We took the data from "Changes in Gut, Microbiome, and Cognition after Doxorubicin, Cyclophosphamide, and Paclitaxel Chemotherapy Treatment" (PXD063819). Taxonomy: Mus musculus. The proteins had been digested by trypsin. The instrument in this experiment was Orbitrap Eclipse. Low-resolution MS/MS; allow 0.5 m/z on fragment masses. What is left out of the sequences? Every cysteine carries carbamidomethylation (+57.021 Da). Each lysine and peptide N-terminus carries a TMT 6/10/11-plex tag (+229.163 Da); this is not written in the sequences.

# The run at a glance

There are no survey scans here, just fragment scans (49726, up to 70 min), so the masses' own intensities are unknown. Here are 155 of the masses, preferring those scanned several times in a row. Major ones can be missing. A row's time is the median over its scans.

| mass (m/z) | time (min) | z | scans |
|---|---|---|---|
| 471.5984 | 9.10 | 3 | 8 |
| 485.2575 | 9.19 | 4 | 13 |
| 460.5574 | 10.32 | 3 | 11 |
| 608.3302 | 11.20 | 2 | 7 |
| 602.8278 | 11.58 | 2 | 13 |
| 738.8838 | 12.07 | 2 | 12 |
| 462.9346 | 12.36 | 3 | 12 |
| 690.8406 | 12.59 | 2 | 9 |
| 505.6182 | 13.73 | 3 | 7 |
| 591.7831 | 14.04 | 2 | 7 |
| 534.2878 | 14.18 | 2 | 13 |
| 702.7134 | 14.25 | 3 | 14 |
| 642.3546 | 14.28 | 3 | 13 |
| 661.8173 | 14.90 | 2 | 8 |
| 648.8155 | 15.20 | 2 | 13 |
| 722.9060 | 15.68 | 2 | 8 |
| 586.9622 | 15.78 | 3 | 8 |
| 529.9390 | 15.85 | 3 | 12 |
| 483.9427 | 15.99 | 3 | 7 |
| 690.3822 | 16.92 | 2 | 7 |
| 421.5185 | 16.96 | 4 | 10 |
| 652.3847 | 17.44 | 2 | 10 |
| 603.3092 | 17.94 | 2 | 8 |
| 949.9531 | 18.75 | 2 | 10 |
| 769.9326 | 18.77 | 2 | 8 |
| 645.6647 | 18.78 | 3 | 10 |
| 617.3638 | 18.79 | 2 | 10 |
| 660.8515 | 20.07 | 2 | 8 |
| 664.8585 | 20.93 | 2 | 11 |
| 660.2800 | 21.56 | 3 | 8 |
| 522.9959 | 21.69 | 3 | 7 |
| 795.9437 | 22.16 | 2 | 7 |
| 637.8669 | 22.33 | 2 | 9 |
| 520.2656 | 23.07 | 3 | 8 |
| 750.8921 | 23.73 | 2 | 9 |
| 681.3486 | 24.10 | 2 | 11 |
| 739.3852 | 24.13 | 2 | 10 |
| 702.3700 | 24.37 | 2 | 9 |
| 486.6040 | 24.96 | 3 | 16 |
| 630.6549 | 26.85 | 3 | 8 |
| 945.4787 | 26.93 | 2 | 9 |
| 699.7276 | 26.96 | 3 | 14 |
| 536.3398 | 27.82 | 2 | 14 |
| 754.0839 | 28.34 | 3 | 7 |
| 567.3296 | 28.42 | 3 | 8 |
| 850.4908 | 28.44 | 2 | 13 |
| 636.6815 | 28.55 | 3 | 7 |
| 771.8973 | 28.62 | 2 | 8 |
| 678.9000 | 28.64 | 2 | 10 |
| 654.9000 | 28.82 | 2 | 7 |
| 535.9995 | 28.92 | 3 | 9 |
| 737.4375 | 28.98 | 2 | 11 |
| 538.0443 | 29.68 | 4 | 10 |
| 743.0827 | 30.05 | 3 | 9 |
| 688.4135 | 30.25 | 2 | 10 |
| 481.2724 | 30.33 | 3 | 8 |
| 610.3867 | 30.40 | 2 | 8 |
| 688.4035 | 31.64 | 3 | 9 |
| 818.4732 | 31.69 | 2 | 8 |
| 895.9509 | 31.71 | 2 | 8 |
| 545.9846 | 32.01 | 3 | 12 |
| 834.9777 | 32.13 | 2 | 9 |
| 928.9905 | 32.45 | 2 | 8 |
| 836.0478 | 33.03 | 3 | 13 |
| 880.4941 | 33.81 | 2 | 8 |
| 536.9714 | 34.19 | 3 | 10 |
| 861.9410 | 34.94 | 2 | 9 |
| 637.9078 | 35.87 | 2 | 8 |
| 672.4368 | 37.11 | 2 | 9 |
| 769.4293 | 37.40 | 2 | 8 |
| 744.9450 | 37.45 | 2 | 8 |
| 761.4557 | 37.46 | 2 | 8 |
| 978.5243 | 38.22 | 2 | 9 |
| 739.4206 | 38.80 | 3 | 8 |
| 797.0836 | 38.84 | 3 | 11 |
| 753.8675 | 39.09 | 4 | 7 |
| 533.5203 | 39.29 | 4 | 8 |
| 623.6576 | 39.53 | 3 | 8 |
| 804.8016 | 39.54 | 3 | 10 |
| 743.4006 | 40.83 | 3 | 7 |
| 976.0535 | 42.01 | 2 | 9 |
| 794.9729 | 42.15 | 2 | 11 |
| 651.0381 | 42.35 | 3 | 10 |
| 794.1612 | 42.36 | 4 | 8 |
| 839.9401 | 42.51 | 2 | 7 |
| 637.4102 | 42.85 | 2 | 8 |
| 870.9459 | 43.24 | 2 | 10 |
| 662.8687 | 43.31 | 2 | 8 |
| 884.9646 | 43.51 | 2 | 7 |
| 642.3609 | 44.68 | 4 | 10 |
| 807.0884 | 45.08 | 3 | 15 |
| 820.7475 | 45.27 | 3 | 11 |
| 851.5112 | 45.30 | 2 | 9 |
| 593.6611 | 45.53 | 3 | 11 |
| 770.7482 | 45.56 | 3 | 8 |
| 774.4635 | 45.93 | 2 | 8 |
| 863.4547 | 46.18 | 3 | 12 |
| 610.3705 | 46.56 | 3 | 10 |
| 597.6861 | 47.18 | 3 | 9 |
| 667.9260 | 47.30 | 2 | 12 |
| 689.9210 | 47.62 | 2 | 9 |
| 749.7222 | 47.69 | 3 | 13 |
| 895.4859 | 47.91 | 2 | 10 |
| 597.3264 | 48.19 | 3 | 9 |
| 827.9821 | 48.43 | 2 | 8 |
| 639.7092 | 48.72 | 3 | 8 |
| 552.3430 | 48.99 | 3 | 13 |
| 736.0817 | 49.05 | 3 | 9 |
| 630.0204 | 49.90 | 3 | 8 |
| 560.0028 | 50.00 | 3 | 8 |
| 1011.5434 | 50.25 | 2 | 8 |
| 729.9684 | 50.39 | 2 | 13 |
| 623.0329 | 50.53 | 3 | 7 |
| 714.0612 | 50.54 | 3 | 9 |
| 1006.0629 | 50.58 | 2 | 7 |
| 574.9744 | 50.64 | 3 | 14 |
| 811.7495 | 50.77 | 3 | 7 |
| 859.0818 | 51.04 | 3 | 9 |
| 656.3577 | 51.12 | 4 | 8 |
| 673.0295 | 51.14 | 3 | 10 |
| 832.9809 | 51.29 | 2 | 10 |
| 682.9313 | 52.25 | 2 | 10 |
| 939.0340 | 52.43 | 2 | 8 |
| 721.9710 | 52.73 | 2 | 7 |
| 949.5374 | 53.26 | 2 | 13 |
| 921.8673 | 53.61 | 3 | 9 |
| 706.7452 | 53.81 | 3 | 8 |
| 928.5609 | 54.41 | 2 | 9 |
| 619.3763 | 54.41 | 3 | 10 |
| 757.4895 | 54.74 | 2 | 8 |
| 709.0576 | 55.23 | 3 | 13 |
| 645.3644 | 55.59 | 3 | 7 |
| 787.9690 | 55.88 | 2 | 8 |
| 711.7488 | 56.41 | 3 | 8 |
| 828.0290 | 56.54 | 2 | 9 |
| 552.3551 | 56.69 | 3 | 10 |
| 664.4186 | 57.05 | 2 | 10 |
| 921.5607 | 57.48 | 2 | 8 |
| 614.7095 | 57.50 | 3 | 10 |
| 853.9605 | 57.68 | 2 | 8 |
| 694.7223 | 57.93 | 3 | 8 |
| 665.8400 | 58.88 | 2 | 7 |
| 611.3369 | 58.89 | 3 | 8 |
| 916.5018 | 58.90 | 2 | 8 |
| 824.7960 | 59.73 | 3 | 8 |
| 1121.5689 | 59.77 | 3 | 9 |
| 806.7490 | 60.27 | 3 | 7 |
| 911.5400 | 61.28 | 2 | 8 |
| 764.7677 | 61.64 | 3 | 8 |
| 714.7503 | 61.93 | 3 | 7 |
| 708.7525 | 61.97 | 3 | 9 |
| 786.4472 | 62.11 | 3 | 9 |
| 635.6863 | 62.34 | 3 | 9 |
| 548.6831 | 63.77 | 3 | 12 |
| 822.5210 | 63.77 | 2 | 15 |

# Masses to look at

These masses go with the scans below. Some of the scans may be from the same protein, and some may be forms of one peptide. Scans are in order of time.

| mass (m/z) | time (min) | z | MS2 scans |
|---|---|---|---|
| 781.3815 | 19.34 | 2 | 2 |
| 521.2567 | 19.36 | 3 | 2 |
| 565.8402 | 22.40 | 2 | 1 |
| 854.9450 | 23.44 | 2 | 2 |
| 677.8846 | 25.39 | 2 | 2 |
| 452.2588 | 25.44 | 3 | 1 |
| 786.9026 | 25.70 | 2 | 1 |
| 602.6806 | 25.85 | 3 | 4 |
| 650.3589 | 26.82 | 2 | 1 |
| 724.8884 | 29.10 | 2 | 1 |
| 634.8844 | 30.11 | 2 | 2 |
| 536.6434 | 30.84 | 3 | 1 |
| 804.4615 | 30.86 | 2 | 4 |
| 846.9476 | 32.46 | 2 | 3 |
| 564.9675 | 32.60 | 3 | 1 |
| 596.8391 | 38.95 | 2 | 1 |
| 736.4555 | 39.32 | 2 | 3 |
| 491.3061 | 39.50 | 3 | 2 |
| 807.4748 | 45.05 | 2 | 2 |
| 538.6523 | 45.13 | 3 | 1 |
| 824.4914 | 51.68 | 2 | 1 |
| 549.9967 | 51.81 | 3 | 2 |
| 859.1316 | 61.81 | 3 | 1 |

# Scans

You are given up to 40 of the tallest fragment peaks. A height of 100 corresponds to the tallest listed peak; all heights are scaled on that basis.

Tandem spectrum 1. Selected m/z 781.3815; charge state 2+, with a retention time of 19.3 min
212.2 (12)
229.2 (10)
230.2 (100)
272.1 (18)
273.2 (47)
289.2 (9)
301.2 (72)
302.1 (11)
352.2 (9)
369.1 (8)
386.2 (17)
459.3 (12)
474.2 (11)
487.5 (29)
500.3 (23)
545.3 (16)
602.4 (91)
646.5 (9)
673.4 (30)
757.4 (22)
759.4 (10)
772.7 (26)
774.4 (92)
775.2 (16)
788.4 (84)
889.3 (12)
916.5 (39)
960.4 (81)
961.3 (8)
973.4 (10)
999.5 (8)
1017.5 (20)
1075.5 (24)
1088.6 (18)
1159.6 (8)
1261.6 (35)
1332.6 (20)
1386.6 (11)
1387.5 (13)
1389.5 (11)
Candidate peptides:
* AWDADQTAANNR	99%
Source protein: Cadherin-related family member 2 (Cdhr2, E9Q7P9)
Labelled peaks: 289.2 = y2, 474.2 = y4, 545.3 = y5, 646.5 = y6, 774.4 = y7, 889.3 = y8, 960.4 = y9, 1075.5 = y10, 1261.6 = y11, 301.2 = b1, 487.5 = b2, 602.4 = b3, 673.4 = b4, 788.4 = b5, 916.5 = b6, 1017.5 = b7, 1088.6 = b8, 1159.6 = b9, 1387.5 = b11, 272.1 = y2-NH3, 386.2 = y3-NH3, 757.4 = y7-NH3, 999.5 = b7-H2O, 273.2 = a1, 459.3 = a2, 772.7 = precursor-H2O²⁺, 775.2 = y7 isotope, 961.3 = y9 isotope

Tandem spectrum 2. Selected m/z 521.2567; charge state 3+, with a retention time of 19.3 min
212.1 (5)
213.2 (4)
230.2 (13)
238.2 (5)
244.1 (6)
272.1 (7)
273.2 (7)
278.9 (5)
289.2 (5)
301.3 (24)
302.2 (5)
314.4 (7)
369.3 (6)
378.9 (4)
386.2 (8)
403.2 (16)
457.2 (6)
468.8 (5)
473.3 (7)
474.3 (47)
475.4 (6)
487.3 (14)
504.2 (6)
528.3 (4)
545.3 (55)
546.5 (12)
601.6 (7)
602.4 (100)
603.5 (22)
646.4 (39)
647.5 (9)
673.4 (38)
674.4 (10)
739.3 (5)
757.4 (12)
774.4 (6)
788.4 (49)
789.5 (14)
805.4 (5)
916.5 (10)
The same neutral mass as scan 1, in a different charge state and at about the same time. Shared peaks include that scan's b4, b5, b6, y2, y4, y5, y6 and y7.
Candidate peptides:
* AWDADQTAANNR	99%
Source protein: Cadherin-related family member 2 (Cdhr2, E9Q7P9)
Labelled peaks: 289.2 = y2, 403.2 = y3, 474.3 = y4, 545.3 = y5, 646.4 = y6, 774.4 = y7, 301.3 = b1, 487.3 = b2, 602.4 = b3, 673.4 = b4, 788.4 = b5, 916.5 = b6, 272.1 = y2-NH3, 457.2 = y4-NH3, 528.3 = y5-NH3, 757.4 = y7-NH3, 475.4 = y4 isotope, 546.5 = y5 isotope, 603.5 = b3 isotope, 647.5 = y6 isotope, 674.4 = b4 isotope, 789.5 = b5 isotope

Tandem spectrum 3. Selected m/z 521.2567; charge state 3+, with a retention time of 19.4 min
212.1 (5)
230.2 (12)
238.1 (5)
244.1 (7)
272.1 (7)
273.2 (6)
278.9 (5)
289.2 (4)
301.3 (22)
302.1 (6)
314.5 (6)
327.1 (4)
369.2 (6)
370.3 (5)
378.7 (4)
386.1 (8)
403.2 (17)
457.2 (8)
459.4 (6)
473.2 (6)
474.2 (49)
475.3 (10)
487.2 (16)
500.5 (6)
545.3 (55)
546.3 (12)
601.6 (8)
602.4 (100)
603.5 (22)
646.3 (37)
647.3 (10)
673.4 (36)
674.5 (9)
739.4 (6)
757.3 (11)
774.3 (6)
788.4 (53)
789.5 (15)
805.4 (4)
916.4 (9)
Same precursor as scan 2 and at about the same time. Recurring here: scan 2's b5, b6, y2, y3, y4, y5, y6 and y7.
Candidate peptides:
* AWDADQTAANNR	99%
Source protein: Cadherin-related family member 2 (Cdhr2, E9Q7P9)
Labelled peaks: 289.2 = y2, 403.2 = y3, 474.2 = y4, 545.3 = y5, 646.3 = y6, 774.3 = y7, 301.3 = b1, 487.2 = b2, 602.4 = b3, 673.4 = b4, 788.4 = b5, 916.4 = b6, 272.1 = y2-NH3, 386.1 = y3-NH3, 457.2 = y4-NH3, 757.3 = y7-NH3, 378.7 = y7-H2O²⁺, 475.3 = y4 isotope, 546.3 = y5 isotope, 603.5 = b3 isotope, 647.3 = y6 isotope, 674.5 = b4 isotope, 789.5 = b5 isotope

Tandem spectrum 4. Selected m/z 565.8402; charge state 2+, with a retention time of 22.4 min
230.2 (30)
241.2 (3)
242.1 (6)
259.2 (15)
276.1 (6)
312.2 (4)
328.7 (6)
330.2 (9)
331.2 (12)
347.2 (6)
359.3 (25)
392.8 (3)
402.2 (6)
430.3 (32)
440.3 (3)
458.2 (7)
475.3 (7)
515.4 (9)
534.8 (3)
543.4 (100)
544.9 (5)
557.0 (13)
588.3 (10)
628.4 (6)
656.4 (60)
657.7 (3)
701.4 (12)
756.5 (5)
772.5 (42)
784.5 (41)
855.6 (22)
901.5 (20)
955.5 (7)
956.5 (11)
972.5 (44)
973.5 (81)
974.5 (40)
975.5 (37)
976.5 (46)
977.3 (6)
Candidate peptides:
* EALIQATR	99%
Source protein: Cadherin-related family member 2 (Cdhr2, E9Q7P9)
Labelled peaks: 276.1 = y2, 347.2 = y3, 475.3 = y4, 588.3 = y5, 701.4 = y6, 772.5 = y7, 359.3 = b1, 430.3 = b2, 543.4 = b3, 656.4 = b4, 784.5 = b5, 855.6 = b6, 956.5 = b7, 259.2 = y2-NH3, 330.2 = y3-NH3, 458.2 = y4-NH3, 331.2 = a1, 402.2 = a2, 515.4 = a3, 628.4 = a4, 756.5 = a5, 557.0 = precursor-H2O²⁺

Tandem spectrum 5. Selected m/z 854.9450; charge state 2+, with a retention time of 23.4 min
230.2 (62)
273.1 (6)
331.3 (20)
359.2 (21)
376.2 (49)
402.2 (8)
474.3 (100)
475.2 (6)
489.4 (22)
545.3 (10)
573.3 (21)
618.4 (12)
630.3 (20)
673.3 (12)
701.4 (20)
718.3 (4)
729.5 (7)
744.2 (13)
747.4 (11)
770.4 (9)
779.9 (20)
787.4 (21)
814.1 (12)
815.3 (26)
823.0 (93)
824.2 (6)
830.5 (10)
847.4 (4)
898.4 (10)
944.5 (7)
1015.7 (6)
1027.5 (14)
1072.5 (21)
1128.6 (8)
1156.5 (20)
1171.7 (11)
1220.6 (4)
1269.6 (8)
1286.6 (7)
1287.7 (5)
Candidate peptides:
* EDVGANM(+15.99)EEIK	99%
Source protein: Cadherin-related family member 2 (Cdhr2, E9Q7P9)
Labelled peaks: 376.2 = y1, 489.4 = y2, 618.4 = y3, 747.4 = y4, 359.2 = b1, 474.3 = b2, 573.3 = b3, 630.3 = b4, 701.4 = b5, 815.3 = b6, 1220.6 = b9, 729.5 = y4-H2O, 944.5 = b7-H2O, 331.3 = a1, 545.3 = a3, 475.2 = b2 isotope

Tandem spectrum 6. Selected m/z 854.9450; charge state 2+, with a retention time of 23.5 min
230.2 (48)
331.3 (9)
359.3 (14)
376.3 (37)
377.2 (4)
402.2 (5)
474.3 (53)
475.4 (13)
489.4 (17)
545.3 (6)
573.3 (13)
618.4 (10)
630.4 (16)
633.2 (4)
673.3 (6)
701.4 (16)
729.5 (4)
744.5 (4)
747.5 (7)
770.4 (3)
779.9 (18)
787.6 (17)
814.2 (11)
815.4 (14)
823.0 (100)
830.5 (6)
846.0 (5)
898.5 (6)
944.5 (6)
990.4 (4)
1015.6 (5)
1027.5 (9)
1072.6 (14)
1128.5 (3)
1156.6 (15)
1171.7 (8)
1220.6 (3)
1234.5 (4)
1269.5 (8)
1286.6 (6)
The same precursor as scan 5 and at about the same time. The peaks in common include that scan's b4, b5, b6, b9, y1, y2, y3 and y4.
Candidate peptides:
* EDVGANM(+15.99)EEIK	99%
Source protein: Cadherin-related family member 2 (Cdhr2, E9Q7P9)
Labelled peaks: 376.3 = y1, 489.4 = y2, 618.4 = y3, 747.5 = y4, 359.3 = b1, 474.3 = b2, 573.3 = b3, 630.4 = b4, 701.4 = b5, 815.4 = b6, 1220.6 = b9, 729.5 = y4-H2O, 990.4 = y6-H2O, 944.5 = b7-H2O, 331.3 = a1, 545.3 = a3, 673.3 = a5, 846.0 = precursor-H2O²⁺, 377.2 = y1 isotope, 475.4 = b2 isotope

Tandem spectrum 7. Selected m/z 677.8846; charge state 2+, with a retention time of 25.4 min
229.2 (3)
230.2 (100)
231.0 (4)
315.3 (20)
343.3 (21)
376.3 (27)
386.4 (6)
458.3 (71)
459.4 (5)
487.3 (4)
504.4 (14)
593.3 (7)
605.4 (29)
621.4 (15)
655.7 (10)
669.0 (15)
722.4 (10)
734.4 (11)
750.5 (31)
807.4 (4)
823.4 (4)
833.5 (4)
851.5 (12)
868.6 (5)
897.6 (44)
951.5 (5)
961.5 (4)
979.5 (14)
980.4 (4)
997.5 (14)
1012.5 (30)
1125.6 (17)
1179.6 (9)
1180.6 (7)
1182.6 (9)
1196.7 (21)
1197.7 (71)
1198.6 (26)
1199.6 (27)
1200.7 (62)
Candidate peptides:
* LDYETQK	99%
Source protein: Cadherin-related family member 2 (Cdhr2, E9Q7P9)
Labelled peaks: 376.3 = y1, 504.4 = y2, 605.4 = y3, 734.4 = y4, 897.6 = y5, 1012.5 = y6, 343.3 = b1, 458.3 = b2, 621.4 = b3, 750.5 = b4, 851.5 = b5, 979.5 = b6, 487.3 = y2-NH3, 833.5 = b5-H2O, 961.5 = b6-H2O, 315.3 = a1, 593.3 = a3, 722.4 = a4, 823.4 = a5, 951.5 = a6, 669.0 = precursor-H2O²⁺, 459.4 = b2 isotope, 980.4 = b6 isotope

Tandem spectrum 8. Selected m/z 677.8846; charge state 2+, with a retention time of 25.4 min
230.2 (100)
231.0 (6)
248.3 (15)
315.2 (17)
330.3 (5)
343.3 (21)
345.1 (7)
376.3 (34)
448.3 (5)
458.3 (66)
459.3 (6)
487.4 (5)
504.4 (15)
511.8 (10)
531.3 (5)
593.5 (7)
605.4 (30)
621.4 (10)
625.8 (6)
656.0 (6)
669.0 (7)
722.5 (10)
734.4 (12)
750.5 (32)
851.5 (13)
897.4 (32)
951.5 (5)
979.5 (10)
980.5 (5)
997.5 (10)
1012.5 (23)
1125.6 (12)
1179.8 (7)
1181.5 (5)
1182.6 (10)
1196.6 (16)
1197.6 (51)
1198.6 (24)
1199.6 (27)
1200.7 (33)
The same precursor as scan 7 and at about the same time. The peaks in common include that scan's b5, b6, y1, y2, y3, y4, y5 and y6.
Candidate peptides:
* LDYETQK	99%
Source protein: Cadherin-related family member 2 (Cdhr2, E9Q7P9)
Labelled peaks: 376.3 = y1, 504.4 = y2, 605.4 = y3, 734.4 = y4, 897.4 = y5, 1012.5 = y6, 343.3 = b1, 458.3 = b2, 621.4 = b3, 750.5 = b4, 851.5 = b5, 979.5 = b6, 487.4 = y2-NH3, 315.2 = a1, 593.5 = a3, 722.5 = a4, 951.5 = a6, 669.0 = precursor-H2O²⁺, 459.3 = b2 isotope, 980.5 = b6 isotope

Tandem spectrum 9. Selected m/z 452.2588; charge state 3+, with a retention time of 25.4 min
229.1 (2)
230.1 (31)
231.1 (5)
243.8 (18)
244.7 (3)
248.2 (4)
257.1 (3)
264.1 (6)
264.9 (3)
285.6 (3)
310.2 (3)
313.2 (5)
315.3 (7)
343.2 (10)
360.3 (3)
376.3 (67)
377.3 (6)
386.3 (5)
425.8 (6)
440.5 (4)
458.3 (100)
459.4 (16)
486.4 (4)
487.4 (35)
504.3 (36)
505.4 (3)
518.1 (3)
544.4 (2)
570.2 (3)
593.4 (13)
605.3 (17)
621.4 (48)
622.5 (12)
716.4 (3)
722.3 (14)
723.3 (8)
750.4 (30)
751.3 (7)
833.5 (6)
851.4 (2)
The same neutral mass as scan 7, in a different charge state and at about the same time. The peaks in common include that scan's b1, b2, b3, b4, b5, y1, y2 and y3.
Candidate peptides:
* LDYETQK	99%
Source protein: Cadherin-related family member 2 (Cdhr2, E9Q7P9)
Labelled peaks: 376.3 = y1, 504.3 = y2, 605.3 = y3, 343.2 = b1, 458.3 = b2, 621.4 = b3, 750.4 = b4, 851.4 = b5, 486.4 = y2-H2O, 716.4 = y4-H2O, 833.5 = b5-H2O, 315.3 = a1, 593.4 = a3, 377.3 = y1 isotope, 459.4 = b2 isotope, 505.4 = y2 isotope, 622.5 = b3 isotope, 751.3 = b4 isotope

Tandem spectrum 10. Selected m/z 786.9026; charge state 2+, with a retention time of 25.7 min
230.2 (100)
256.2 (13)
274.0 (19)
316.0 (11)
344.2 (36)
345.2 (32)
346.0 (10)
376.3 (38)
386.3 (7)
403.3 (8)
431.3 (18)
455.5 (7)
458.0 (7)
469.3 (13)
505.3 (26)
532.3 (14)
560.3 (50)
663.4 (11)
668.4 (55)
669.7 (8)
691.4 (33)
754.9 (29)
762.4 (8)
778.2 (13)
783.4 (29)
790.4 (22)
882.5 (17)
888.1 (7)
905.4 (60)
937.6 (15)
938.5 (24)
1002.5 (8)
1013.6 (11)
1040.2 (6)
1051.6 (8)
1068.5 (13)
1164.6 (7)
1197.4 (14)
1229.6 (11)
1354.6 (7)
Candidate peptides:
* NSEMVDYEK	99%
Source protein: Cadherin-related family member 2 (Cdhr2, E9Q7P9)
Labelled peaks: 376.3 = y1, 505.3 = y2, 668.4 = y3, 783.4 = y4, 882.5 = y5, 1013.6 = y6, 1229.6 = y8, 344.2 = b1, 431.3 = b2, 560.3 = b3, 691.4 = b4, 790.4 = b5, 905.4 = b6, 1068.5 = b7, 1197.4 = b8, 403.3 = a2, 532.3 = a3, 663.4 = a4, 762.4 = a5, 778.2 = precursor-H2O²⁺

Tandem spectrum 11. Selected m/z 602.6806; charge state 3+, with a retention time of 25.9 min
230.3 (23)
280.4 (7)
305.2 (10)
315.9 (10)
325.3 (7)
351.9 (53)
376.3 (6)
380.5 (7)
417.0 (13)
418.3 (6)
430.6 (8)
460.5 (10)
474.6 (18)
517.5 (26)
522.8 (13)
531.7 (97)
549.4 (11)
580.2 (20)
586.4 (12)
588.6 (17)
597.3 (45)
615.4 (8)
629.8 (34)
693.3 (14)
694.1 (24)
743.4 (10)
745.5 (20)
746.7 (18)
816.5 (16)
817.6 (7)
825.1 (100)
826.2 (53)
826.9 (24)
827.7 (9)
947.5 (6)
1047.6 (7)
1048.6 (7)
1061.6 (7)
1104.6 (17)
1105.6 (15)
Candidate peptides:
* KDGTSNPVQVFR	99%
Source protein: Cadherin-related family member 2 (Cdhr2, E9Q7P9)
Labelled peaks: 549.4 = y4, 745.5 = y6, 1047.6 = y9, 1104.6 = y10, 351.9 = b2²⁺, 380.5 = b3²⁺, 947.5 = b5, 1061.6 = b6, 531.7 = b6²⁺, 580.2 = b7²⁺, 629.8 = b8²⁺, 693.3 = b9²⁺, 743.4 = b10²⁺, 816.5 = b11²⁺, 305.2 = y2-NH3, 430.6 = y7²⁺ or b4²⁺, 522.8 = b6-NH3²⁺ or b6-H2O²⁺, 1105.6 = y10 isotope

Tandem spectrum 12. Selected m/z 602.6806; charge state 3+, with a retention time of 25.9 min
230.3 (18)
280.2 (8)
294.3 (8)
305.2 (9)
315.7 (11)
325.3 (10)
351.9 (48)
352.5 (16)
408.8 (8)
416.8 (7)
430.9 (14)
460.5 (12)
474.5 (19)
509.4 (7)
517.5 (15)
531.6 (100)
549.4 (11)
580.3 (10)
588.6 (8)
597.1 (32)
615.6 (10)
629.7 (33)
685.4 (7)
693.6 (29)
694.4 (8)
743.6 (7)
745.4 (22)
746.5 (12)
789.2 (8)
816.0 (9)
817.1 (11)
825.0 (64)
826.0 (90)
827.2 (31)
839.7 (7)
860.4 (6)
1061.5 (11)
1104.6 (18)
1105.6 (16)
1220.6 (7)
The same precursor as scan 11 and at about the same time. The peaks in common include that scan's b6, b6²⁺, b7²⁺, b8²⁺, b9²⁺, y4, y6 and y10.
Candidate peptides:
* KDGTSNPVQVFR	99%
Source protein: Cadherin-related family member 2 (Cdhr2, E9Q7P9)
Labelled peaks: 549.4 = y4, 745.4 = y6, 1104.6 = y10, 294.3 = b1²⁺, 351.9 = b2²⁺, 860.4 = b4, 1061.5 = b6, 531.6 = b6²⁺, 580.3 = b7²⁺, 629.7 = b8²⁺, 693.6 = b9²⁺, 305.2 = y2-NH3, 685.4 = b2-NH3, 597.1 = precursor-H2O³⁺, 746.5 = y6 isotope

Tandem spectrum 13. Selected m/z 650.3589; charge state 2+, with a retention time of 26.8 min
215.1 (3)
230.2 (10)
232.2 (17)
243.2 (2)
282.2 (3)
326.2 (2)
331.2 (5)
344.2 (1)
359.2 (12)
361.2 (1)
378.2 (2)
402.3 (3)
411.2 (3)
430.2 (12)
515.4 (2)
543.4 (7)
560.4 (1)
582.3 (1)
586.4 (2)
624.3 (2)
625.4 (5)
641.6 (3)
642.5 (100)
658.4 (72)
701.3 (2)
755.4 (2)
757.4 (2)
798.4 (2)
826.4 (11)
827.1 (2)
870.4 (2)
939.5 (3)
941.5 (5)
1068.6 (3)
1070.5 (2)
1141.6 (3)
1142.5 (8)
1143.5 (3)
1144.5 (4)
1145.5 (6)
Candidate peptides:
* EAIDPALEGR	99%
Source protein: Cadherin-related family member 2 (Cdhr2, E9Q7P9)
Labelled peaks: 232.2 = y2, 361.2 = y3, 642.5 = y6, 941.5 = y9, 359.2 = b1, 430.2 = b2, 543.4 = b3, 658.4 = b4, 755.4 = b5, 826.4 = b6, 939.5 = b7, 1068.6 = b8, 215.1 = y2-NH3, 344.2 = y3-NH3, 624.3 = y6-H2O, 625.4 = y6-NH3, 331.2 = a1, 402.3 = a2, 515.4 = a3, 798.4 = a6, 641.6 = precursor-H2O²⁺

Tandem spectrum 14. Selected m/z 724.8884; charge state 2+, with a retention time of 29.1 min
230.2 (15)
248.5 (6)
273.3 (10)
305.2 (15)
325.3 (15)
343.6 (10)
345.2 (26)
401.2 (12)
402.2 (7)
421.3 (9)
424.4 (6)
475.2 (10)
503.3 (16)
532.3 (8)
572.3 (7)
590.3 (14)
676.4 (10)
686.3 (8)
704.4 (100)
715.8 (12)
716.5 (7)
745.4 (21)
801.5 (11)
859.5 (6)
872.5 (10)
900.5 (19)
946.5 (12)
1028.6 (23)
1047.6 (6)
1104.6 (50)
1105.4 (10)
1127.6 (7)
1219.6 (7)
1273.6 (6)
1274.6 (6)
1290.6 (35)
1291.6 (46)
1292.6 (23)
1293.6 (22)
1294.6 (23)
Against scan 11, the neutral mass is about 357.26 Da lighter. The peaks in common include scan 11's y6, y9 and y10. Shifted by that mass: scan 11's b5 to 590.3 (b4 here), b6 to 704.4 (b5 here).
Candidate peptides:
* DGTSNPVQVFR	99%
Source protein: Cadherin-related family member 2 (Cdhr2, E9Q7P9)
Labelled peaks: 421.3 = y3, 745.4 = y6, 859.5 = y7, 946.5 = y8, 1047.6 = y9, 1104.6 = y10, 345.2 = b1, 503.3 = b3, 590.3 = b4, 704.4 = b5, 801.5 = b6, 900.5 = b7, 1028.6 = b8, 1127.6 = b9, 305.2 = y2-NH3, 532.3 = y4-NH3, 572.3 = b4-H2O, 686.3 = b5-H2O, 475.2 = a3, 676.4 = a5, 872.5 = a7, 715.8 = precursor-H2O²⁺, 1105.4 = y10 isotope

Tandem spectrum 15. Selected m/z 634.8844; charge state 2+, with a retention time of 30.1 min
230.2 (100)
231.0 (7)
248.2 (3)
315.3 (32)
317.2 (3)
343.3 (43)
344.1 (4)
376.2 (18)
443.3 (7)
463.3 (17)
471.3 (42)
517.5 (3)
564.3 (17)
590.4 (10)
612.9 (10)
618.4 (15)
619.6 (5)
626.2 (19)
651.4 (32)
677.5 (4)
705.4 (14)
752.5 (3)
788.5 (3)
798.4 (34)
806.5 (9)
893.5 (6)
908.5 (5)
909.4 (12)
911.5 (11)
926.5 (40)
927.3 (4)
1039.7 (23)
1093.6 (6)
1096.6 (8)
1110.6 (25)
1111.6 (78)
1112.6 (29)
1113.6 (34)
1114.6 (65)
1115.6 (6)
Candidate peptides:
* LQFSTSK	99%
Source protein: Cadherin-related family member 2 (Cdhr2, E9Q7P9)
Labelled peaks: 376.2 = y1, 463.3 = y2, 564.3 = y3, 651.4 = y4, 798.4 = y5, 926.5 = y6, 343.3 = b1, 471.3 = b2, 618.4 = b3, 705.4 = b4, 806.5 = b5, 893.5 = b6, 317.2 = y4-H2O²⁺, 908.5 = y6-H2O, 909.4 = y6-NH3, 788.5 = b5-H2O, 315.3 = a1, 443.3 = a2, 590.4 = a3, 626.2 = precursor-H2O²⁺

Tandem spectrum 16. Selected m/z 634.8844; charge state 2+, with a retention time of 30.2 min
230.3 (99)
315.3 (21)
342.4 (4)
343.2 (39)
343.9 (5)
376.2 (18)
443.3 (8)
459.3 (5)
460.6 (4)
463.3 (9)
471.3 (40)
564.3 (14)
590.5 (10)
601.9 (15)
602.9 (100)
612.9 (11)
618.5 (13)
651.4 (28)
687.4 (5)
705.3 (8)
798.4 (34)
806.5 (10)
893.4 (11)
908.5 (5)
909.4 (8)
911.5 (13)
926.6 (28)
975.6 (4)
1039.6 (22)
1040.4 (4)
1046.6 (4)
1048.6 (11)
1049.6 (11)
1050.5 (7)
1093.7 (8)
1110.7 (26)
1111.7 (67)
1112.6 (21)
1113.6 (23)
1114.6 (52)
Same precursor as scan 15 and at about the same time. Shared peaks include that scan's b5, b6, y1, y2, y3, y4, y5 and y6.
Candidate peptides:
* LQFSTSK	99%
Source protein: Cadherin-related family member 2 (Cdhr2, E9Q7P9)
Labelled peaks: 376.2 = y1, 463.3 = y2, 564.3 = y3, 651.4 = y4, 798.4 = y5, 926.6 = y6, 343.2 = b1, 471.3 = b2, 618.5 = b3, 705.3 = b4, 806.5 = b5, 893.4 = b6, 908.5 = y6-H2O, 909.4 = y6-NH3, 687.4 = b4-H2O, 315.3 = a1, 443.3 = a2, 590.5 = a3

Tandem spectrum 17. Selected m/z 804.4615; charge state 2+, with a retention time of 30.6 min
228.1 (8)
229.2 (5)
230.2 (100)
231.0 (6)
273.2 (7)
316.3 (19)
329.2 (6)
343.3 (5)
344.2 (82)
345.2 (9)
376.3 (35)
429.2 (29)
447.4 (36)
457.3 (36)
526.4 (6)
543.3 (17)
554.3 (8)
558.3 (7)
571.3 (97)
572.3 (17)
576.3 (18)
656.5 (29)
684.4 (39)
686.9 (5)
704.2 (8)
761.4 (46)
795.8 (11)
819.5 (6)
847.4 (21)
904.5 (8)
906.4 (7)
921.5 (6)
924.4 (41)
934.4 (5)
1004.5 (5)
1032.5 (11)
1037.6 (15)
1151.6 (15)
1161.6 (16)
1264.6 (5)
Candidate peptides:
* NLNIYGQEAK	99%
Source protein: Cadherin-related family member 2 (Cdhr2, E9Q7P9)
Labelled peaks: 376.3 = y1, 447.4 = y2, 704.2 = y4, 761.4 = y5, 924.4 = y6, 1037.6 = y7, 1151.6 = y8, 1264.6 = y9, 344.2 = b1, 457.3 = b2, 571.3 = b3, 684.4 = b4, 847.4 = b5, 904.5 = b6, 1032.5 = b7, 1161.6 = b8, 558.3 = y3-H2O, 906.4 = y6-H2O, 554.3 = b3-NH3, 316.3 = a1, 543.3 = a3, 656.5 = a4, 819.5 = a5, 1004.5 = a7, 429.2 = a2 or y2-H2O, 576.3 = y3 or y8²⁺, 572.3 = b3 isotope

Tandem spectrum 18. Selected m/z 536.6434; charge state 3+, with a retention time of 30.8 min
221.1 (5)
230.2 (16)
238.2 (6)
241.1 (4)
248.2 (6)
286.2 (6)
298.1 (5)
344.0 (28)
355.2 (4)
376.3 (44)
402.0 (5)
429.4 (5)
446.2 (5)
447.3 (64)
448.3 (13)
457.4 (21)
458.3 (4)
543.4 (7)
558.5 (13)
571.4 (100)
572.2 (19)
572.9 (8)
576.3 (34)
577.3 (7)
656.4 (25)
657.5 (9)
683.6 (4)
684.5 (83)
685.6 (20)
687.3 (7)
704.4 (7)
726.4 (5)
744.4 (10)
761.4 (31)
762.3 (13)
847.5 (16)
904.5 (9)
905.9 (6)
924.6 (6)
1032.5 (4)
Same neutral mass as scan 17, in a different charge state and at about the same time. The peaks in common include scan 17's b5, b6, b7, y1, y2, y4, y5 and y6.
Candidate peptides:
* NLNIYGQEAK	99%
Source protein: Cadherin-related family member 2 (Cdhr2, E9Q7P9)
Labelled peaks: 376.3 = y1, 447.3 = y2, 576.3 = y3, 704.4 = y4, 761.4 = y5, 924.6 = y6, 457.4 = b2, 571.4 = b3, 684.5 = b4, 847.5 = b5, 904.5 = b6, 1032.5 = b7, 687.3 = y4-NH3, 744.4 = y5-NH3, 543.4 = a3, 656.4 = a4, 448.3 = y2 isotope, 458.3 = b2 isotope, 572.2 = b3 isotope, 577.3 = y3 isotope, 685.6 = b4 isotope, 762.3 = y5 isotope

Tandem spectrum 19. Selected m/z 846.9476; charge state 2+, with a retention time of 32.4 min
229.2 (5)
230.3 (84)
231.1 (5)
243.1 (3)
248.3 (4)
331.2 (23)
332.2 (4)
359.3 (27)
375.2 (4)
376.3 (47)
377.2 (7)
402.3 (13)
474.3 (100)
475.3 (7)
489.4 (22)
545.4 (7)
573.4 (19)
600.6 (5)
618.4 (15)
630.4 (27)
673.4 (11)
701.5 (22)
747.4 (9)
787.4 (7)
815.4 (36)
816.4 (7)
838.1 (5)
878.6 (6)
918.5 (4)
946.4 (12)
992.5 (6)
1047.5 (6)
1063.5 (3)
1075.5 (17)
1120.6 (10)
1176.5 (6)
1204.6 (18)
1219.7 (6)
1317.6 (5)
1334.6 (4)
Relative to scan 5, this peptide measures about 15.99 Da lighter. Recurring here: scan 5's b3, b4, b5, b6, y1, y2, y3 and y4. Shifted by that mass: scan 5's b9 to 1204.6.
Candidate peptides:
* EDVGANMEEIK	99%
Source protein: Cadherin-related family member 2 (Cdhr2, E9Q7P9)
Labelled peaks: 376.3 = y1, 489.4 = y2, 618.4 = y3, 747.4 = y4, 878.6 = y5, 992.5 = y6, 1063.5 = y7, 1120.6 = y8, 1219.7 = y9, 1334.6 = y10, 359.3 = b1, 474.3 = b2, 573.4 = b3, 630.4 = b4, 701.5 = b5, 815.4 = b6, 946.4 = b7, 1075.5 = b8, 1204.6 = b9, 1317.6 = b10, 331.2 = a1, 545.4 = a3, 673.4 = a5, 787.4 = a6, 918.5 = a7, 1047.5 = a8, 1176.5 = a9, 838.1 = precursor-H2O²⁺, 377.2 = y1 isotope, 475.3 = b2 isotope, 816.4 = b6 isotope

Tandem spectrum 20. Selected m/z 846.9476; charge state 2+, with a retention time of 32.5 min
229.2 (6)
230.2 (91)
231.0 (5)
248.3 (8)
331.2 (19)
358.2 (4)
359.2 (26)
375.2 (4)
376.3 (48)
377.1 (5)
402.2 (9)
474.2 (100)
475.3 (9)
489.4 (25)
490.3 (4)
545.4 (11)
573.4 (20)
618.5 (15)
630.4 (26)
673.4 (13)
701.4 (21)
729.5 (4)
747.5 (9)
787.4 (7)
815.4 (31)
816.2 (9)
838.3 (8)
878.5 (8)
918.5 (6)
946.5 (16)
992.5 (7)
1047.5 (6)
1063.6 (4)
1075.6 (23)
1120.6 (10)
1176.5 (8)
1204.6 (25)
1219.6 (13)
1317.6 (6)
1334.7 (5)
The same precursor as scan 19 and at about the same time. Shared peaks include that scan's y3, y4, y5, y6, y7, y8, y9 and y10.
Candidate peptides:
* EDVGANMEEIK	99%
Source protein: Cadherin-related family member 2 (Cdhr2, E9Q7P9)
Labelled peaks: 376.3 = y1, 489.4 = y2, 618.5 = y3, 747.5 = y4, 878.5 = y5, 992.5 = y6, 1063.6 = y7, 1120.6 = y8, 1219.6 = y9, 1334.7 = y10, 359.2 = b1, 474.2 = b2, 573.4 = b3, 630.4 = b4, 701.4 = b5, 815.4 = b6, 946.5 = b7, 1075.6 = b8, 1204.6 = b9, 358.2 = y1-H2O, 729.5 = y4-H2O, 331.2 = a1, 545.4 = a3, 673.4 = a5, 787.4 = a6, 918.5 = a7, 1047.5 = a8, 1176.5 = a9, 377.1 = y1 isotope, 475.3 = b2 isotope, 490.3 = y2 isotope, 816.2 = b6 isotope

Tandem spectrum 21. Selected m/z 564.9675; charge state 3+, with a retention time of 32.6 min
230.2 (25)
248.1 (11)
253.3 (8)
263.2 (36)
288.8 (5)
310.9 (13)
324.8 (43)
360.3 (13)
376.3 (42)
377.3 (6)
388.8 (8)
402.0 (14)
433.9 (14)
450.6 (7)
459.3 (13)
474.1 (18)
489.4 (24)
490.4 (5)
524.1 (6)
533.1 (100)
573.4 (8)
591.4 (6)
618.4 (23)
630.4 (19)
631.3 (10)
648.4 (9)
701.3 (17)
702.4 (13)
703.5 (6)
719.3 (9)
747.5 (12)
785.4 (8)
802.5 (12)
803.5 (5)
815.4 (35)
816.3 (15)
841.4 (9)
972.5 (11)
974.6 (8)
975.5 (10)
The same neutral mass as scan 19, in a different charge state and at about the same time. Recurring here: that scan's b3, b4, b5, b6, y1, y2, y3 and y4.
Candidate peptides:
* EDVGANMEEIK	99%
Source protein: Cadherin-related family member 2 (Cdhr2, E9Q7P9)
Labelled peaks: 376.3 = y1, 489.4 = y2, 618.4 = y3, 747.5 = y4, 573.4 = b3, 630.4 = b4, 701.3 = b5, 815.4 = b6, 974.6 = y6-H2O, 975.5 = y6-NH3, 474.1 = b2 or b7²⁺, 377.3 = y1 isotope, 490.4 = y2 isotope, 631.3 = b4 isotope, 816.3 = b6 isotope

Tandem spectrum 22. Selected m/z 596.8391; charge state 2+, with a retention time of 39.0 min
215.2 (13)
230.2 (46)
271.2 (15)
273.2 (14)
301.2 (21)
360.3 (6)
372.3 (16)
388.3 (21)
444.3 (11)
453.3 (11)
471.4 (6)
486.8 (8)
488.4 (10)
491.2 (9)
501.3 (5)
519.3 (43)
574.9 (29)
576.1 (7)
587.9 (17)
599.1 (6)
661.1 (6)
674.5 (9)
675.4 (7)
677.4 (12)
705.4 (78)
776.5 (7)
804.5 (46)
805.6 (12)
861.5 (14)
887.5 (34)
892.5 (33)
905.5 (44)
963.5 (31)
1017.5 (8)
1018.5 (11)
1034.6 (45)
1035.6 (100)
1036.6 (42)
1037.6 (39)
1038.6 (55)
Candidate peptides:
* ASMWVTIR	99%
Source protein: Cadherin-related family member 2 (Cdhr2, E9Q7P9)
Labelled peaks: 488.4 = y4, 674.5 = y5, 892.5 = y7, 301.2 = b1, 388.3 = b2, 519.3 = b3, 705.4 = b4, 804.5 = b5, 905.5 = b6, 1018.5 = b7, 271.2 = y2-NH3, 372.3 = y3-NH3, 471.4 = y4-NH3, 501.3 = b3-H2O, 887.5 = b6-H2O, 273.2 = a1, 360.3 = a2, 491.2 = a3, 677.4 = a4, 776.5 = a5, 587.9 = precursor-H2O²⁺

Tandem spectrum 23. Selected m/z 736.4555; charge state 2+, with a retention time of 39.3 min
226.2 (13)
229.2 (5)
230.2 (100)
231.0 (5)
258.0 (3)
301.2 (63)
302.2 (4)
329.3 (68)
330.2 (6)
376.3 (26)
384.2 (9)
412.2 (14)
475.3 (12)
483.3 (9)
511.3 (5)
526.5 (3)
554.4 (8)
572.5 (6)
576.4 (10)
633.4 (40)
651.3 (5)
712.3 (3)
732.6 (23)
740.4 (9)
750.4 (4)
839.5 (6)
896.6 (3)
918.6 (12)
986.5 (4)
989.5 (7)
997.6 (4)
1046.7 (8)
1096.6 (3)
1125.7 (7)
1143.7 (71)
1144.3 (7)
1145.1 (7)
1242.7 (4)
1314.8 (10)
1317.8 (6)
Candidate peptides:
* VPGAWVGTVK	99%
Source protein: Cadherin-related family member 2 (Cdhr2, E9Q7P9)
Labelled peaks: 376.3 = y1, 475.3 = y2, 576.4 = y3, 633.4 = y4, 732.6 = y5, 918.6 = y6, 989.5 = y7, 1046.7 = y8, 1143.7 = y9, 572.5 = y9²⁺, 329.3 = b1, 483.3 = b3, 554.4 = b4, 740.4 = b5, 839.5 = b6, 896.6 = b7, 997.6 = b8, 1096.6 = b9, 1125.7 = y9-H2O, 301.2 = a1, 526.5 = a4

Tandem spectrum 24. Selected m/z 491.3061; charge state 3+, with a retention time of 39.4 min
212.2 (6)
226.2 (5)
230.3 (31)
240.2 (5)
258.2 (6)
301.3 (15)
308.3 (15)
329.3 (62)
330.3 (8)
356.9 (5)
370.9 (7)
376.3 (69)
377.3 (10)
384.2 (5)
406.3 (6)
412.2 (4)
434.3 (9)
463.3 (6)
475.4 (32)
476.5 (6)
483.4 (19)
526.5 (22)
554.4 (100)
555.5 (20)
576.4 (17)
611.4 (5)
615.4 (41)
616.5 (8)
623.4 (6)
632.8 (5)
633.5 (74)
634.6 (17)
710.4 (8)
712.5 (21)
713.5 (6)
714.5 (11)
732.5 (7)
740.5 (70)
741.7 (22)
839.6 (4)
Same neutral mass as scan 23, at another charge and at about the same time. Recurring here: that scan's b4, b5, b6, y1, y2, y3, y4 and y5.
Candidate peptides:
* VPGAWVGTVK	99%
Source protein: Cadherin-related family member 2 (Cdhr2, E9Q7P9)
Labelled peaks: 376.3 = y1, 475.4 = y2, 576.4 = y3, 633.5 = y4, 732.5 = y5, 329.3 = b1, 483.4 = b3, 554.4 = b4, 740.5 = b5, 370.9 = b5²⁺, 839.6 = b6, 615.4 = y4-H2O, 714.5 = y5-H2O, 301.3 = a1, 526.5 = a4, 712.5 = a5, 377.3 = y1 isotope, 476.5 = y2 isotope, 555.5 = b4 isotope, 634.6 = y4 isotope, 741.7 = b5 isotope

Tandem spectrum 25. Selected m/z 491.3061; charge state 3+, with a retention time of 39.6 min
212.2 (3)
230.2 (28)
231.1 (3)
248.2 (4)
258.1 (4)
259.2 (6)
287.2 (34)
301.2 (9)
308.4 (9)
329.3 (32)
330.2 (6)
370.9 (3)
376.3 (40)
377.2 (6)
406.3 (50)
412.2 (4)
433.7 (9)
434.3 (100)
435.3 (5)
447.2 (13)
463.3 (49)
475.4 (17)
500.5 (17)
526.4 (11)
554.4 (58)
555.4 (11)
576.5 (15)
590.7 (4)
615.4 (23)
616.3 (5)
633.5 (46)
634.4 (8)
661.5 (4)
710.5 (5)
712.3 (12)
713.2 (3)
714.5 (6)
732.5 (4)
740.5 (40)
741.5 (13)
Same precursor as scan 24 and at about the same time. The peaks in common include that scan's b4, b5, b5²⁺, y1, y2, y3, y4 and y5.
Candidate peptides:
* VPGAWVGTVK	99%
Source protein: Cadherin-related family member 2 (Cdhr2, E9Q7P9)
Labelled peaks: 376.3 = y1, 475.4 = y2, 576.5 = y3, 633.5 = y4, 732.5 = y5, 329.3 = b1, 554.4 = b4, 740.5 = b5, 370.9 = b5²⁺, 615.4 = y4-H2O, 714.5 = y5-H2O, 301.2 = a1, 526.4 = a4, 377.2 = y1 isotope, 555.4 = b4 isotope, 616.3 = y4-H2O isotope, 634.4 = y4 isotope, 741.5 = b5 isotope

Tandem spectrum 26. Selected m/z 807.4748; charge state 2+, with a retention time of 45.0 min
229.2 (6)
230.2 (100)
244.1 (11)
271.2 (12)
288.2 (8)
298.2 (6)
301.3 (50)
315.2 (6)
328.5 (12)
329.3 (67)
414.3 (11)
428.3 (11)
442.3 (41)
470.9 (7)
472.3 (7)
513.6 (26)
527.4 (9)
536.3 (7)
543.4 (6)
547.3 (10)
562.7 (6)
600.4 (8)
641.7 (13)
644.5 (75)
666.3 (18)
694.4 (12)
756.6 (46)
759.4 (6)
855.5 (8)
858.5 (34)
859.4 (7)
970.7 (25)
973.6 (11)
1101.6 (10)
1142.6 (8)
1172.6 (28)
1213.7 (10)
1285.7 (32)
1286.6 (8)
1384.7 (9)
Candidate peptides:
* VIAQDVDTAALLR	99%
Source protein: Cadherin-related family member 2 (Cdhr2, E9Q7P9)
Labelled peaks: 288.2 = y2, 472.3 = y4, 543.4 = y5, 644.5 = y6, 759.4 = y7, 858.5 = y8, 973.6 = y9, 1101.6 = y10, 1172.6 = y11, 1285.7 = y12, 329.3 = b1, 442.3 = b2, 513.6 = b3, 641.7 = b4, 756.6 = b5, 855.5 = b6, 970.7 = b7, 1142.6 = b9, 1213.7 = b10, 271.2 = y2-NH3, 301.3 = a1, 414.3 = a2, 859.4 = y8 isotope, 1286.6 = y12 isotope

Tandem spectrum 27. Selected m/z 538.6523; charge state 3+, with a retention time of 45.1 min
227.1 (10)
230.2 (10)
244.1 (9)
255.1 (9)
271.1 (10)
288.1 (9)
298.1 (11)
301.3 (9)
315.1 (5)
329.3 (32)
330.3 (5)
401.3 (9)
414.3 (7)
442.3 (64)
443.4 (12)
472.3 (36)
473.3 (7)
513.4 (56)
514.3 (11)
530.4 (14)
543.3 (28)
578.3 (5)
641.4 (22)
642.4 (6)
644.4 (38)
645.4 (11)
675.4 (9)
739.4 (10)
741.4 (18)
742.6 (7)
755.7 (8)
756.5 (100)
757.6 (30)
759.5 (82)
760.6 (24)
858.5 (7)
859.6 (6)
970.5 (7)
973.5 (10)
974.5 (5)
Same neutral mass as scan 26, in a different charge state and at about the same time. The peaks in common include scan 26's b7, y2, y4, y5, y6, y7, y8 and y9.
Candidate peptides:
* VIAQDVDTAALLR	99%
Source protein: Cadherin-related family member 2 (Cdhr2, E9Q7P9)
Labelled peaks: 288.1 = y2, 401.3 = y3, 472.3 = y4, 543.3 = y5, 644.4 = y6, 759.5 = y7, 858.5 = y8, 973.5 = y9, 329.3 = b1, 442.3 = b2, 513.4 = b3, 641.4 = b4, 756.5 = b5, 970.5 = b7, 271.1 = y2-NH3, 741.4 = y7-H2O, 739.4 = b5-NH3, 301.3 = a1, 414.3 = a2, 443.4 = b2 isotope, 473.3 = y4 isotope, 514.3 = b3 isotope, 642.4 = b4 isotope, 645.4 = y6 isotope, 742.6 = y7-H2O isotope, 757.6 = b5 isotope, 760.6 = y7 isotope, 974.5 = y9 isotope

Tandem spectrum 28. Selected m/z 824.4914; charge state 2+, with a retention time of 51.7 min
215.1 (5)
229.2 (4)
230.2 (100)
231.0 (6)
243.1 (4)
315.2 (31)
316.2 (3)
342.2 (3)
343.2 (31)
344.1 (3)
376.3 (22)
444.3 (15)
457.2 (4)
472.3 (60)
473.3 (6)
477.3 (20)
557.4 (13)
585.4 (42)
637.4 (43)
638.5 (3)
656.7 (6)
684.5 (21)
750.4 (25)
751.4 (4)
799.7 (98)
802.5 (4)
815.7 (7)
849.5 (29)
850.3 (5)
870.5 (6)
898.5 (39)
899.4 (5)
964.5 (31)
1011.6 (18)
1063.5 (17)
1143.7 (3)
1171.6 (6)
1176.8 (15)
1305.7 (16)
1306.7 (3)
Candidate peptides:
* IELVDVICTK	99%
Source protein: Cadherin-related family member 2 (Cdhr2, E9Q7P9)
Labelled peaks: 376.3 = y1, 477.3 = y2, 637.4 = y3, 750.4 = y4, 849.5 = y5, 964.5 = y6, 1063.5 = y7, 1176.8 = y8, 1305.7 = y9, 343.2 = b1, 472.3 = b2, 585.4 = b3, 684.5 = b4, 799.7 = b5, 898.5 = b6, 1011.6 = b7, 1171.6 = b8, 315.2 = a1, 444.3 = a2, 557.4 = a3, 870.5 = a6, 1143.7 = a8, 815.7 = precursor-H2O²⁺, 473.3 = b2 isotope, 638.5 = y3 isotope, 751.4 = y4 isotope, 850.3 = y5 isotope, 899.4 = b6 isotope, 1306.7 = y9 isotope

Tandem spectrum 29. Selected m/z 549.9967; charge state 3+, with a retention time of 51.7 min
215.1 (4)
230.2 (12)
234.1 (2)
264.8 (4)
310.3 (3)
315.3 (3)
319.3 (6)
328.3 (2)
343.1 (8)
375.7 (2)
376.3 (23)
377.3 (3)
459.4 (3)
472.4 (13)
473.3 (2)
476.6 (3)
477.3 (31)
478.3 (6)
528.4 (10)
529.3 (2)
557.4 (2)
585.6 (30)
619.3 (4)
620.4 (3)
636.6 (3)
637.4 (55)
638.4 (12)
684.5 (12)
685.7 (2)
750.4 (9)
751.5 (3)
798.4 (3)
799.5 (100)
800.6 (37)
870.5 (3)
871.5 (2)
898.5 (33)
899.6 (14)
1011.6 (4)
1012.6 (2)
Same neutral mass as scan 28, at another charge and at about the same time. Recurring here: that scan's b4, b5, b6, b7, y1, y2, y3 and y4.
Candidate peptides:
* IELVDVICTK	99%
Source protein: Cadherin-related family member 2 (Cdhr2, E9Q7P9)
Labelled peaks: 376.3 = y1, 477.3 = y2, 637.4 = y3, 319.3 = y3²⁺, 750.4 = y4, 375.7 = y4²⁺, 472.4 = b2, 684.5 = b4, 799.5 = b5, 898.5 = b6, 1011.6 = b7, 459.4 = y2-H2O, 619.3 = y3-H2O, 315.3 = a1, 557.4 = a3, 377.3 = y1 isotope, 473.3 = b2 isotope, 478.3 = y2 isotope, 638.4 = y3 isotope, 685.7 = b4 isotope, 751.5 = y4 isotope, 800.6 = b5 isotope, 899.6 = b6 isotope, 1012.6 = b7 isotope

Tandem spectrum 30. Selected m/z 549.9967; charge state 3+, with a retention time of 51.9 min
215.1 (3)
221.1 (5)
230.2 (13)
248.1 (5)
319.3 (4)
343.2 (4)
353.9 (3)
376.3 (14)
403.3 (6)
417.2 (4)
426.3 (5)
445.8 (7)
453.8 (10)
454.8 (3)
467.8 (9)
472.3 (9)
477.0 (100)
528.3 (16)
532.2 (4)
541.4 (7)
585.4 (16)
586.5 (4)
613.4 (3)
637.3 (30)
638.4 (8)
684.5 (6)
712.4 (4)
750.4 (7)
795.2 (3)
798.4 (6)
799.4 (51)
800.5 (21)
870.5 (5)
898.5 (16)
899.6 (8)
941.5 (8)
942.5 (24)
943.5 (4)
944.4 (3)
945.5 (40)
The same precursor as scan 29 and at about the same time. The peaks in common include scan 29's b2, b4, b5, b6, y1, y3, y3²⁺ and y4.
Candidate peptides:
* IELVDVICTK	99%
Source protein: Cadherin-related family member 2 (Cdhr2, E9Q7P9)
Labelled peaks: 376.3 = y1, 637.3 = y3, 319.3 = y3²⁺, 750.4 = y4, 532.2 = y7²⁺, 343.2 = b1, 472.3 = b2, 585.4 = b3, 684.5 = b4, 799.4 = b5, 898.5 = b6, 638.4 = y3 isotope, 800.5 = b5 isotope, 899.6 = b6 isotope

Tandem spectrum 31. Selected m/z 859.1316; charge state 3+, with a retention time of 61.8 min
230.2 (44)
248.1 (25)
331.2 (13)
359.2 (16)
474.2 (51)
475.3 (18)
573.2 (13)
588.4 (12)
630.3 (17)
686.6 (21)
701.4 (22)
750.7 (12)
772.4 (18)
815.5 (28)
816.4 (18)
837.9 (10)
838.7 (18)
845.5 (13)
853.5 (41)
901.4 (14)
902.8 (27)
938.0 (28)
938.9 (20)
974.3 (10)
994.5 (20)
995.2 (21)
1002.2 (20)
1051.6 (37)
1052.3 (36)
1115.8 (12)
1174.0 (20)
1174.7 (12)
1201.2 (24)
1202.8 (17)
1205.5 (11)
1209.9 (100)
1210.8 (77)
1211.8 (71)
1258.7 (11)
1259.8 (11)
Against scan 21, the neutral mass is about 882.49 Da heavier. Shared peaks include scan 21's b3 and b4. Shifted by that mass: that scan's y1 to 1258.7 (y9 here).
Candidate peptides:
* EDVGANMEEIKEALIQATR	99%
Source protein: Cadherin-related family member 2 (Cdhr2, E9Q7P9)
Labelled peaks: 588.4 = y5, 772.4 = y7, 901.4 = y8, 1258.7 = y9, 686.6 = y10²⁺, 1002.2 = y16²⁺, 359.2 = b1, 474.2 = b2, 573.2 = b3, 630.3 = b4, 837.9 = b11²⁺, 902.8 = b12²⁺, 994.5 = b14²⁺, 1201.2 = b18²⁺, 331.2 = a1, 701.4 = y6 or b5, 815.5 = b6 or y12²⁺, 938.0 = y14²⁺ or b13²⁺, 853.5 = precursor-H2O³⁺, 1259.8 = y9 isotope

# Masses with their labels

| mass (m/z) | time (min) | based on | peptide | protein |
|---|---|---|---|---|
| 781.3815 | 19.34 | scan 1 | AWDADQTAANNR | Cdhr2 |
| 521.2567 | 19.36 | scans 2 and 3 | AWDADQTAANNR | Cdhr2 |
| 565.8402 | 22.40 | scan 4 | EALIQATR | Cdhr2 |
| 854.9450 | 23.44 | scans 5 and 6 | EDVGANM(+15.99)EEIK | Cdhr2 |
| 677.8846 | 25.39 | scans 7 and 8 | LDYETQK | Cdhr2 |
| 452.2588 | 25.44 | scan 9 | LDYETQK | Cdhr2 |
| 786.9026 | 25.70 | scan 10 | NSEMVDYEK | Cdhr2 |
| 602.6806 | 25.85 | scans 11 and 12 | KDGTSNPVQVFR | Cdhr2 |
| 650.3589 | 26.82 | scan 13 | EAIDPALEGR | Cdhr2 |
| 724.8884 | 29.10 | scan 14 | DGTSNPVQVFR | Cdhr2 |
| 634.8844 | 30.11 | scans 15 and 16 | LQFSTSK | Cdhr2 |
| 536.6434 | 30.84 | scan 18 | NLNIYGQEAK | Cdhr2 |
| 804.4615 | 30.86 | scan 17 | NLNIYGQEAK | Cdhr2 |
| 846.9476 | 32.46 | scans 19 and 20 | EDVGANMEEIK | Cdhr2 |
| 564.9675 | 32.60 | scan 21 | EDVGANMEEIK | Cdhr2 |
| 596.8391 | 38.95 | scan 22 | ASMWVTIR | Cdhr2 |
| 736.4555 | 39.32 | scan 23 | VPGAWVGTVK | Cdhr2 |
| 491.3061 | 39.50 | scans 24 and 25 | VPGAWVGTVK | Cdhr2 |
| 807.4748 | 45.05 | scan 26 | VIAQDVDTAALLR | Cdhr2 |
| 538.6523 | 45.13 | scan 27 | VIAQDVDTAALLR | Cdhr2 |
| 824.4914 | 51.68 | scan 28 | IELVDVICTK | Cdhr2 |
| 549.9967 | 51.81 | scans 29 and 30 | IELVDVICTK | Cdhr2 |
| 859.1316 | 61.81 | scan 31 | EDVGANMEEIKEALIQATR | Cdhr2 |

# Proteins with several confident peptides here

- Scans 1, 2, 3, 4, 5, 6, 7, 8, 9, 10, 11, 12, 13, 14, 15, 16, 17, 18, 19, 20, 21, 22, 23, 24, 25, 26, 27, 28, 29, 30 and 31: 15 peptides of Cadherin-related family member 2 (Cdhr2, E9Q7P9). These scans cover residues 325-342, 435-443, 651-660, 707-728, 765-771, 830-852, 975-986 and 1049-1074 of its 1308 residues.